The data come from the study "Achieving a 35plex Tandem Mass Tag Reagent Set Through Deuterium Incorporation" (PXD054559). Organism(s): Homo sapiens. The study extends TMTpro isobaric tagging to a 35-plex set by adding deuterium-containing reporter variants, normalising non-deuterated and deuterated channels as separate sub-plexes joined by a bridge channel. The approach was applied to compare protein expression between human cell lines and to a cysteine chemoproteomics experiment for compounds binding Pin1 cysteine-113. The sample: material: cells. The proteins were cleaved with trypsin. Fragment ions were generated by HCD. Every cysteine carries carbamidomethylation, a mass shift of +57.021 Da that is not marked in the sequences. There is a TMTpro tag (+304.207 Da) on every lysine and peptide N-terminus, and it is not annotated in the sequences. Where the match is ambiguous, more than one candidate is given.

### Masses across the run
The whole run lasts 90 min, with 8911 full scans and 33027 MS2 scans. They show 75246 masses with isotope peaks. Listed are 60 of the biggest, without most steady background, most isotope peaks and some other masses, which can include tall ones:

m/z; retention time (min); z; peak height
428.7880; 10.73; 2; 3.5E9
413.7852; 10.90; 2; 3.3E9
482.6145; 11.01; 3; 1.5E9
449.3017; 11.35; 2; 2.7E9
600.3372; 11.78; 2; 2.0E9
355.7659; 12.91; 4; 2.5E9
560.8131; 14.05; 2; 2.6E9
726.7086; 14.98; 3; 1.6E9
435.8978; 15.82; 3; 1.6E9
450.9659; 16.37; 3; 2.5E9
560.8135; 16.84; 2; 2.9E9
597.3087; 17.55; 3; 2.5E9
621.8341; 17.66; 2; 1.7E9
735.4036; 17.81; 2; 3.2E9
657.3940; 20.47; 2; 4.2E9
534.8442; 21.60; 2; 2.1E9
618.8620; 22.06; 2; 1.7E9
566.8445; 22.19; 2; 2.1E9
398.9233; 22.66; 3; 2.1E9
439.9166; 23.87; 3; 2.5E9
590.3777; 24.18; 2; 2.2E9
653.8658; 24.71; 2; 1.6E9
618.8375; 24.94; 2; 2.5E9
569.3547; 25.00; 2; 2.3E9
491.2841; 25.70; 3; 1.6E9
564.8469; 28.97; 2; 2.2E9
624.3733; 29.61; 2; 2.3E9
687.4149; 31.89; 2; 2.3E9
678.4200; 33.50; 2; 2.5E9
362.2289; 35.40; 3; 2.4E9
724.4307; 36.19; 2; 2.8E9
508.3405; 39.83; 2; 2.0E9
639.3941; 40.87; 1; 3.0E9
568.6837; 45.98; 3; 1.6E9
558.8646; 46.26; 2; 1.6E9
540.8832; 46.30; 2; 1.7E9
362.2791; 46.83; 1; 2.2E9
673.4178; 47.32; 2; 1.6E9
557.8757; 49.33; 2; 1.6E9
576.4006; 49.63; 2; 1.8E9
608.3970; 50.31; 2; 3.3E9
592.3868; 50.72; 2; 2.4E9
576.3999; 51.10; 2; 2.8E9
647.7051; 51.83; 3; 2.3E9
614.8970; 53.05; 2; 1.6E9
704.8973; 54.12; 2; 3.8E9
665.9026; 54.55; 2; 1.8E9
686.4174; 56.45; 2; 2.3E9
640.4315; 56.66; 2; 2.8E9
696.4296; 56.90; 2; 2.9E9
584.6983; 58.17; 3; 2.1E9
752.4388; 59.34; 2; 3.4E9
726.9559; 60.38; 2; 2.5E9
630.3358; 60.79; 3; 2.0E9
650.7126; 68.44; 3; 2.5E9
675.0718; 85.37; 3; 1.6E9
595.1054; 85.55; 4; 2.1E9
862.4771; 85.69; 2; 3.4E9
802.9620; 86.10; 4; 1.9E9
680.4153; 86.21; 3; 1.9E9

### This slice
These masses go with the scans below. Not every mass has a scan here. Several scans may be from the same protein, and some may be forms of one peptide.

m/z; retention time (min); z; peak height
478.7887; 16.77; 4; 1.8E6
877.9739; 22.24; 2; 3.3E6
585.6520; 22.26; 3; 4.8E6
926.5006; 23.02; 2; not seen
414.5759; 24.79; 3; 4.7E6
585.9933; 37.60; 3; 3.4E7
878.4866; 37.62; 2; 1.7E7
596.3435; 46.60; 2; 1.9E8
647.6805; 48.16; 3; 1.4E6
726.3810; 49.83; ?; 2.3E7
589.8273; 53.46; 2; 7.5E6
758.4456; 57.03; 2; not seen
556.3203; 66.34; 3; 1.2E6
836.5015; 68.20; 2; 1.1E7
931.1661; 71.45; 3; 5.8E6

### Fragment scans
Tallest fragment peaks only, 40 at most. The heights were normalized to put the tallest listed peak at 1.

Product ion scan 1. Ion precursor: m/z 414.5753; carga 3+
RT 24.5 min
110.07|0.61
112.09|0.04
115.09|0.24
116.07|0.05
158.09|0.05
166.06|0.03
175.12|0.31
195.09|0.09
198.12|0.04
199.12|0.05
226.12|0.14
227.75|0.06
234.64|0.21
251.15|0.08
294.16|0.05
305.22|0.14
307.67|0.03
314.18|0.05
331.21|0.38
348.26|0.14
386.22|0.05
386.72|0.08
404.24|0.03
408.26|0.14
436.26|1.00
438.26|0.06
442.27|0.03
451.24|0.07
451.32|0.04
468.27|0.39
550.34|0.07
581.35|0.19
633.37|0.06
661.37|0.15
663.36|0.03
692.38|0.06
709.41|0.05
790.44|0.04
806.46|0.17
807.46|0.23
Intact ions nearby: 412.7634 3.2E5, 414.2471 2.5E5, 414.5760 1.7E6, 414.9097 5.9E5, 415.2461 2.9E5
Proposed sequence: MPQLHGVR [99%]
From: ORM1-like protein 1 (ORMDL1, Q9P0S3)
Interpreted peaks: 436.26 [b(1)] | 110.07 [imm. H] | 468.27 [y(4)] | 331.21 [y(3)] | 175.12 [y(1)] | 234.64 [y(4)²⁺] | 581.35 [y(5)] | 806.46 [y(7)] | 661.37 [b(3)] | 305.22 [cleaved tag] | 408.26 [a(1)] | 226.12 [int(PQ)] | 195.09 [int(HG)] | 251.15 [int(LH)] | 451.24 [y(4)-NH3] | 692.38 [y(6)-NH3] | 633.37 [a(3)] | 294.16 [int(HGV)] | 158.09 [y(1)-NH3] | 709.41 [y(6)] | 314.18 [y(3)-NH3] | 112.09 [imm. R-NH3] | 198.12 [int(PQ-CO)]

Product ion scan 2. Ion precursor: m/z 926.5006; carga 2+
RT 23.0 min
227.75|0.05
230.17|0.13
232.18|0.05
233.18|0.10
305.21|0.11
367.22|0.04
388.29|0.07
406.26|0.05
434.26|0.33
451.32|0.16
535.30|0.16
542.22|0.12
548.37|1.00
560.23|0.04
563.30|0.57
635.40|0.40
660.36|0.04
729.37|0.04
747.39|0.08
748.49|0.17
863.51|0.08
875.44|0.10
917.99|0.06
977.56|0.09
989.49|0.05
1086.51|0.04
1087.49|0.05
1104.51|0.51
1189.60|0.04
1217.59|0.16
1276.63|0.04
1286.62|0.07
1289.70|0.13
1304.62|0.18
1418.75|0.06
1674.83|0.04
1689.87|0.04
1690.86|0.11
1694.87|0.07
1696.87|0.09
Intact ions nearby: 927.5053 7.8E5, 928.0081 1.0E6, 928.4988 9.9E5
Proposed sequence: EEPSQNDISPK [99%]
From: Nucleolar RNA helicase 2 (DDX21, Q9NR30)
Interpreted peaks: 548.37 [y(2)] | 563.30 [b(2)] | 1104.51 [b(7)] | 635.40 [y(3)] | 434.26 [b(1)] | 1304.62 [b(9)] | 748.49 [y(4)] | 535.30 [a(2)] | 1217.59 [b(8)] | 451.32 [y(1)] | 1289.70 [y(9)] | 542.22 [int(PSQND)] | 305.21 [cleaved tag] | 875.44 [b(5)] | 977.56 [y(6)] | 747.39 [b(4)] | 863.51 [y(5)] | 1286.62 [b(9)-H2O] | 917.99 [prec-NH3²⁺] | 1418.75 [y(10)] | 1087.49 [b(7)-NH3] | 989.49 [b(6)] | 406.26 [a(1)] | 660.36 [b(3)] | 1276.63 [a(9)] | 729.37 [b(4)-H2O] | 1189.60 [a(8)] | 1086.51 [b(7)-H2O]

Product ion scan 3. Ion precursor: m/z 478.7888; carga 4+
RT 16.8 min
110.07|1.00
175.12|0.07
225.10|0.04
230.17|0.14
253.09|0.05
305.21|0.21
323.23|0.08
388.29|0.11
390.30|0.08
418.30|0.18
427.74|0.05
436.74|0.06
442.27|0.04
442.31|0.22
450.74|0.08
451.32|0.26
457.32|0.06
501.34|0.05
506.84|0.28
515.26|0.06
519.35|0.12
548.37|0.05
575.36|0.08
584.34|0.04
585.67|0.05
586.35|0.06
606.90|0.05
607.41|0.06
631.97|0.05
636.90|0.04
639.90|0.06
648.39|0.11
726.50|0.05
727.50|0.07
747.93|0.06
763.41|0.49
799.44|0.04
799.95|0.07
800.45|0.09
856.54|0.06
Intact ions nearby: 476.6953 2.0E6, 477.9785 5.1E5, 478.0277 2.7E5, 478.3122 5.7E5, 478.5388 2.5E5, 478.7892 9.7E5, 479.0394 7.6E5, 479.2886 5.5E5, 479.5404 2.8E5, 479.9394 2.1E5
Proposed sequence: ITEDHEKK [99%]
From: Ribosome production factor 2 homolog (RPF2, Q9H7B2)
Interpreted peaks: 110.07 [imm. H] | 763.41 [b(4)] | 506.84 [y(3)²⁺] | 451.32 [y(1)] | 442.31 [y(2)²⁺] | 305.21 [cleaved tag] | 418.30 [b(1)] | 519.35 [b(2)] | 648.39 [b(3)] | 450.74 [b(5)²⁺] | 390.30 [a(1)] | 575.36 [y(4)²⁺] | 515.26 [b(6)²⁺] | 747.93 [y(7)²⁺] | 501.34 [b(2)-H2O] | 253.09 [int(DH)] | 225.10 [int(DH-CO)]

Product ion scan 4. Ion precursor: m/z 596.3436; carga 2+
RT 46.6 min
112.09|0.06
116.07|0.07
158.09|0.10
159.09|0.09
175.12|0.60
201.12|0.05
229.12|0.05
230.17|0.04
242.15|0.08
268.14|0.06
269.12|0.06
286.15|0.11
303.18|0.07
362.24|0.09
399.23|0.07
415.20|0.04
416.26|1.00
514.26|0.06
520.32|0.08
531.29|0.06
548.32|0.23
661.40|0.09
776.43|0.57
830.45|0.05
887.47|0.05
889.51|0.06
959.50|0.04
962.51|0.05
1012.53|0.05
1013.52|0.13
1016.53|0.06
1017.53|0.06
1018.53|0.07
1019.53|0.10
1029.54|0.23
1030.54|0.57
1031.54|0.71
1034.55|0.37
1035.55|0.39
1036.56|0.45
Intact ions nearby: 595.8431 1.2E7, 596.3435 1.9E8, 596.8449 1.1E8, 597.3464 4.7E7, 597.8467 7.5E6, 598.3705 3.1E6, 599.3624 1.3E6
Proposed sequence: GWIDLQR [99%]
From: Core-binding factor subunit beta (CBFB, Q13951)
Interpreted peaks: 416.26 [y(3)] | 175.12 [y(1)] | 776.43 [b(4)] | 548.32 [b(2)] | 286.15 [y(2)-NH3] | 158.09 [y(1)-NH3] | 661.40 [b(3)] | 362.24 [b(1)] | 159.09 [imm. W] | 242.15 [int(LQ)] | 520.32 [a(2)] | 303.18 [y(2)] | 399.23 [y(3)-NH3] | 531.29 [y(4)] | 514.26 [y(4)-NH3] | 112.09 [imm. R-NH3] | 889.51 [b(5)] | 201.12 [int(ID-CO)] | 229.12 [int(ID)] | 830.45 [y(6)] | 415.20 [int(WID)]

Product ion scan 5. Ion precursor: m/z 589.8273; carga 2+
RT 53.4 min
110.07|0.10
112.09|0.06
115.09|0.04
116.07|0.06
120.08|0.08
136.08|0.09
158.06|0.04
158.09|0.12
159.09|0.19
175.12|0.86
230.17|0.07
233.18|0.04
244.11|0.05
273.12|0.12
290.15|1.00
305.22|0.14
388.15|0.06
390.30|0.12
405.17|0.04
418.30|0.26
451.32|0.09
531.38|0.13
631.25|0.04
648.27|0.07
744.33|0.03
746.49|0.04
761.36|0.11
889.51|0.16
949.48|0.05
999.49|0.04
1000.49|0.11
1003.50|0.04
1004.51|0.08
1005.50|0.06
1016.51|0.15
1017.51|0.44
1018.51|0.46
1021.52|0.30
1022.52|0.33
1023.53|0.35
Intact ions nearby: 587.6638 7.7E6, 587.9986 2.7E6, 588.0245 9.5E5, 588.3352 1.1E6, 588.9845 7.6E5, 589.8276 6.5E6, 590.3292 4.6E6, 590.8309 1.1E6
Proposed sequence: LLGWDDR [95%]
From: Protein THEM6 (THEM6, Q8WUY1)
Interpreted peaks: 290.15 [y(2)] | 175.12 [y(1)] | 418.30 [b(1)] | 159.09 [imm. W] | 889.51 [b(5)] | 305.22 [cleaved tag] | 531.38 [b(2)] | 158.09 [y(1)-NH3] | 273.12 [y(2)-NH3] | 390.30 [a(1)] | 761.36 [y(6)] | 648.27 [y(5)] | 112.09 [imm. R-NH3] | 388.15 [y(3)-NH3] | 244.11 [int(GW)] | 631.25 [y(5)-NH3] | 405.17 [y(3)] | 744.33 [y(6)-NH3]

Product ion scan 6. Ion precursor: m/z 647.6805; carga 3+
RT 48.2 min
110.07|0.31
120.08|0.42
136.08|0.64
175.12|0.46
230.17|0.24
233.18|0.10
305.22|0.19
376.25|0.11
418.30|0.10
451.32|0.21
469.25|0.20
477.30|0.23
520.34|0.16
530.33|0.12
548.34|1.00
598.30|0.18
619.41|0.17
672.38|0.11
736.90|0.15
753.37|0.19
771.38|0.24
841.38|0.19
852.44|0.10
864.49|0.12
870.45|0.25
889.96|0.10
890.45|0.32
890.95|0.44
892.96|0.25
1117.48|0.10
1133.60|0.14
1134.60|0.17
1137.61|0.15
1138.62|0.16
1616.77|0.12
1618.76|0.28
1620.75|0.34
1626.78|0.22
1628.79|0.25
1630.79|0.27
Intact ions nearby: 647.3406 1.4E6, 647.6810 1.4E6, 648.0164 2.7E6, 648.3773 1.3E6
Proposed sequence: SKFENEEFFR [99%]
From: Core-binding factor subunit beta (CBFB, Q13951)
Interpreted peaks: 175.12 [y(1)] | 120.08 [imm. F] | 477.30 [b(3)-H2O²⁺] | 469.25 [y(3)] | 305.22 [cleaved tag] | 841.38 [y(6)] | 598.30 [y(4)] | 736.90 [b(7)²⁺] | 672.38 [b(6)²⁺] | 1117.48 [y(8)]

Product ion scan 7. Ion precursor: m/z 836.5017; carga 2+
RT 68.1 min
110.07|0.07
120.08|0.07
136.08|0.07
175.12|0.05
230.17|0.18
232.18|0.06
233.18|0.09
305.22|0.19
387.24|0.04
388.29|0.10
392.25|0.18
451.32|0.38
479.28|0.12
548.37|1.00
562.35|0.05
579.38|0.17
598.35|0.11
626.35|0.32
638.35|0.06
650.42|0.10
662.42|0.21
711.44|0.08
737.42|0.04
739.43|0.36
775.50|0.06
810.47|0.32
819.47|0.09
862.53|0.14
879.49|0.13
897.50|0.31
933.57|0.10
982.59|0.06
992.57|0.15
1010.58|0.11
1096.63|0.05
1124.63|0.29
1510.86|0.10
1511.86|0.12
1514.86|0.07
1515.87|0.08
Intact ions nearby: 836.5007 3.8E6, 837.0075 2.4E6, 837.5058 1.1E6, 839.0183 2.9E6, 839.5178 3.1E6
Proposed sequence: SSFLASLNPK [99%]
From: E3 ubiquitin-protein ligase TRIP12 (TRIP12, Q14669)
Interpreted peaks: 548.37 [y(2)] | 451.32 [y(1)] | 739.43 [b(4)] | 810.47 [b(5)] | 626.35 [b(3)] | 897.50 [b(6)] | 1124.63 [b(8)] | 662.42 [y(3)] | 305.22 [cleaved tag] | 392.25 [b(1)] | 992.57 [b(7)-H2O] | 862.53 [y(5)] | 879.49 [b(6)-H2O] | 479.28 [b(2)] | 1010.58 [b(7)] | 598.35 [a(3)] | 933.57 [y(6)] | 711.44 [a(4)] | 120.08 [imm. F] | 775.50 [y(4)] | 982.59 [a(7)] | 1096.63 [a(8)]

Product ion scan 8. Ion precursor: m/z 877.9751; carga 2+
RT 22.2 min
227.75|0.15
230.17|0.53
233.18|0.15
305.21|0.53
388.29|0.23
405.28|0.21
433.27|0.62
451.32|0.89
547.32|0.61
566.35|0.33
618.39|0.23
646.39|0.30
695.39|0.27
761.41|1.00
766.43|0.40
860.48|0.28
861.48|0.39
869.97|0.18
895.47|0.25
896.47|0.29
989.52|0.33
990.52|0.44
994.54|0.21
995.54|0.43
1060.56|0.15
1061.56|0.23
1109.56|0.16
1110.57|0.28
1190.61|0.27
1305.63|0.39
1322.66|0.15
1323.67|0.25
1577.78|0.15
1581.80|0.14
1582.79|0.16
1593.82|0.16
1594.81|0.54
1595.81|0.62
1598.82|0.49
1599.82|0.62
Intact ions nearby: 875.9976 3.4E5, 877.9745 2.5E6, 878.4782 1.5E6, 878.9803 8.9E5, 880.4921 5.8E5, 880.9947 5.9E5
Proposed sequence: QNVDVEAEDK [99%]
From: E3 ubiquitin-protein ligase MIB1 (MIB1, Q86YT6)
Interpreted peaks: 761.41 [b(4)] | 451.32 [y(1)] | 433.27 [b(1)] | 547.32 [b(2)] | 305.21 [cleaved tag] | 766.43 [y(4)] | 566.35 [y(2)] | 989.52 [b(6)] | 646.39 [b(3)] | 860.48 [b(5)] | 695.39 [y(3)] | 895.47 [y(5)] | 618.39 [a(3)] | 405.28 [a(1)] | 994.54 [y(6)] | 1109.56 [y(7)] | 1060.56 [b(7)]

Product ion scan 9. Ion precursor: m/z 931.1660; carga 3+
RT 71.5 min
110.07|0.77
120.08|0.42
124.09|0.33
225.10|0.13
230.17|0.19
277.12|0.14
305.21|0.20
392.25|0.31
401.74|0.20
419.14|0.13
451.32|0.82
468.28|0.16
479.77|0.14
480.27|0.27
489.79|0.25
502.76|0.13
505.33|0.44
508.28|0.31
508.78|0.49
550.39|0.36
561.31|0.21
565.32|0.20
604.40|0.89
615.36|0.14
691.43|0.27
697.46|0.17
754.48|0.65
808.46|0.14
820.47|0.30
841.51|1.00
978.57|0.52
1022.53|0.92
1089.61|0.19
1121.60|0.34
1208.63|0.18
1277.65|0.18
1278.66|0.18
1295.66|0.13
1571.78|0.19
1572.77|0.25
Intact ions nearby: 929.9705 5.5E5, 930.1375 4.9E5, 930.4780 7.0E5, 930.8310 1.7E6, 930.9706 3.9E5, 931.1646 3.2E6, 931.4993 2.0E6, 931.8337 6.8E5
Proposed sequence: SIVSESDVSSFEIQHSGFVK via the M+1 peak [90%]
From: E3 ubiquitin-protein ligase TRIP12 (TRIP12, Q14669)
Interpreted peaks: 841.51 [y(5)] | 1022.53 [b(7)] | 604.40 [b(3)] | 451.32 [y(1)] | 110.07 [imm. H] | 754.48 [y(4)] | 978.57 [y(6)] | 505.33 [b(2)] | 120.08 [imm. F] | 550.39 [y(2)] | 1121.60 [b(8)] | 392.25 [b(1)] | 820.47 [b(5)] | 691.43 [b(4)] | 1572.77 [b(12)+i] | 489.79 [y(6)²⁺] | 305.21 [cleaved tag] | 1571.78 [b(12)] | 1089.61 [y(7)-NH3] | 1278.66 [b(10)-H2O+i] | 1208.63 [b(9)] | 1277.65 [b(10)-H2O] | 697.46 [y(3)] | 277.12 [int(FE)] | 1295.66 [b(10)] | 419.14 [int(SESD)] | 225.10 [int(HS)]

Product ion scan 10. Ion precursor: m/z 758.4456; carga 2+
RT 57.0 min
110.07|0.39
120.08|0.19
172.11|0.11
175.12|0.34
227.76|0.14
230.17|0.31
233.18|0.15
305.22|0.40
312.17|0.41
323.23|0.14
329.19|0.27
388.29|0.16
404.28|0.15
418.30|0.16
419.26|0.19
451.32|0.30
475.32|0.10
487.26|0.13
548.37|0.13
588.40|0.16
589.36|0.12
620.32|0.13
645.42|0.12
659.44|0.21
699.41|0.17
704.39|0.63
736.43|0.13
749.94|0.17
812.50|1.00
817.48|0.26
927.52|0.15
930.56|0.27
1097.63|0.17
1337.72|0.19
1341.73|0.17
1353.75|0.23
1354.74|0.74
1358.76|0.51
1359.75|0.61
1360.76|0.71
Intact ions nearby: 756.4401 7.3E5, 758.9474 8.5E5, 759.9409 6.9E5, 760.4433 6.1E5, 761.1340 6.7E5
Proposed sequence: NGIDILVGTPGR [99%]
From: Nucleolar RNA helicase 2 (DDX21, Q9NR30) (or a close relative)
Interpreted peaks: 812.50 [y(8)] | 704.39 [b(4)] | 312.17 [y(3)-NH3] | 305.22 [cleaved tag] | 175.12 [y(1)] | 329.19 [y(3)] | 930.56 [b(6)] | 817.48 [b(5)] | 419.26 [b(1)] | 1097.63 [y(11)] | 699.41 [y(7)] | 749.94 [prec-NH3²⁺] | 927.52 [y(9)] | 487.26 [y(5)] | 589.36 [b(3)]

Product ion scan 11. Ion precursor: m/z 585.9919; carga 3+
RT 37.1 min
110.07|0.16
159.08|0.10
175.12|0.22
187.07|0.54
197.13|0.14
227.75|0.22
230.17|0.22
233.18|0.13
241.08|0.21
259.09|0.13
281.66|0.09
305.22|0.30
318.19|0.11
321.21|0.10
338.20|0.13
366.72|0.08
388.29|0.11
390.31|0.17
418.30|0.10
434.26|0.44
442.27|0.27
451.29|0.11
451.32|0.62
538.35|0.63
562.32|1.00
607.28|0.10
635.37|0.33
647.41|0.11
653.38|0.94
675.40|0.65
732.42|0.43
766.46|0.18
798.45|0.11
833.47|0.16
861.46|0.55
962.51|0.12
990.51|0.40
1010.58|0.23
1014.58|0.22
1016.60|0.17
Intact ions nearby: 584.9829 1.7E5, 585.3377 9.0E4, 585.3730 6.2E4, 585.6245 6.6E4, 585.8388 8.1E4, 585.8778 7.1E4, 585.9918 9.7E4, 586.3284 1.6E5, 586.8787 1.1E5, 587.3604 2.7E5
Proposed sequence: EQLGEEIDSK [99%]
From: Nucleolar RNA helicase 2 (DDX21, Q9NR30)
Interpreted peaks: 562.32 [b(2)] | 653.38 [y(3)] | 675.40 [b(3)] | 538.35 [y(2)] | 451.32 [y(1)] | 861.46 [b(5)] | 187.07 [int(GE)] | 434.26 [b(1)] | 732.42 [b(4)] | 990.51 [b(6)] | 635.37 [y(3)-H2O] | 305.22 [cleaved tag] | 241.08 [int(EE-H2O)] | 766.46 [y(4)] | 833.47 [a(5)] | 259.09 [int(EE)] | 962.51 [a(6)] | 647.41 [a(3)] | 318.19 [y(3)-H2O²⁺] | 159.08 [int(GE-CO)]

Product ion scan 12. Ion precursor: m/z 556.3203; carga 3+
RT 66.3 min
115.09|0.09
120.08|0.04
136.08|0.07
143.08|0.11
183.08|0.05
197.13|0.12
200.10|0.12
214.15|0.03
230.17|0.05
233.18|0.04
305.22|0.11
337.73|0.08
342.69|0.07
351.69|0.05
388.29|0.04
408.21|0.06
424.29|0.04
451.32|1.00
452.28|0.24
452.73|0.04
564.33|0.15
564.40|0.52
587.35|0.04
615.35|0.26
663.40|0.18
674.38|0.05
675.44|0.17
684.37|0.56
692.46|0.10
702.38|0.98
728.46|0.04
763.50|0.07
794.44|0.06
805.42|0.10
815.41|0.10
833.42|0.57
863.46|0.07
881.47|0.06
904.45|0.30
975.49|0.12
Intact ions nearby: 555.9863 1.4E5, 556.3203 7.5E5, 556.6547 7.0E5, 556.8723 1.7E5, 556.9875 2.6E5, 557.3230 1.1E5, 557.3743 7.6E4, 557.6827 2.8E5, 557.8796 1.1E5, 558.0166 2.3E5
Proposed sequence: FYSMAAQIK [99%]
From: Conserved oligomeric Golgi complex subunit 1 (COG1, Q8WTW3)
Interpreted peaks: 451.32 [y(1)] | 702.38 [b(3)] | 833.42 [b(4)] | 684.37 [b(3)-H2O] | 564.40 [y(2)] | 904.45 [b(5)] | 615.35 [b(2)] | 452.28 [b(1)] | 675.44 [y(3)-NH3] | 975.49 [b(6)] | 200.10 [int(AQ)] | 143.08 [int(AA)] | 305.22 [cleaved tag] | 805.42 [a(4)] | 692.46 [y(3)] | 815.41 [b(4)-H2O] | 115.09 [int(AA-CO)] | 136.08 [imm. Y] | 763.50 [y(4)] | 674.38 [a(3)] | 120.08 [imm. F] | 424.29 [a(1)] | 587.35 [a(2)]

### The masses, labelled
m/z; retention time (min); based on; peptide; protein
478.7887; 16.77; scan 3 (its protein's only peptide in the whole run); ITEDHEKK; RPF2 (rests on one peptide)
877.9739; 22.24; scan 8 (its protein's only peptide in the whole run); QNVDVEAEDK; MIB1 (rests on one peptide)
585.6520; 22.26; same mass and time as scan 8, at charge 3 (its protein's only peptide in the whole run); QNVDVEAEDK; MIB1 (rests on one peptide)
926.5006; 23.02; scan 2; EEPSQNDISPK; DDX21
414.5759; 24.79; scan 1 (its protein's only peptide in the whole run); MPQLHGVR; ORMDL1 (rests on one peptide)
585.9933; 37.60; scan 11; EQLGEEIDSK; DDX21
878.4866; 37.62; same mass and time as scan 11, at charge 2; EQLGEEIDSK; DDX21
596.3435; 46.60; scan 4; GWIDLQR; CBFB
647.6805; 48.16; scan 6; SKFENEEFFR; CBFB
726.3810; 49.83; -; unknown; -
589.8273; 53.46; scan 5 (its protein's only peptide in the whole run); LLGWDDR; THEM6 (rests on one peptide)
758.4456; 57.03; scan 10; NGIDILVGTPGR; DDX21 (or a close relative)
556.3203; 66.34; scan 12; FYSMAAQIK; COG1
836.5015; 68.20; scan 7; SSFLASLNPK; TRIP12
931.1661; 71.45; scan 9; SIVSESDVSSFEIQHSGFVK via the M+1 peak; TRIP12

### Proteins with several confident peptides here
- Scans 2, 10 and 11: 3 peptides of Nucleolar RNA helicase 2 (DDX21, Q9NR30). These scans cover residues 81-91, 307-318 and 659-668 of its 783 residues. 1 of the peptides could also come from a close relative.
- Scans 4 and 6: 2 peptides of Core-binding factor subunit beta (CBFB, Q13951). These scans cover residues 10-19 and 112-118 of its 182 residues.
- Scans 7 and 9: 2 peptides of E3 ubiquitin-protein ligase TRIP12 (TRIP12, Q14669). These scans cover residues 1039-1048 and 1146-1165 of its 1992 residues.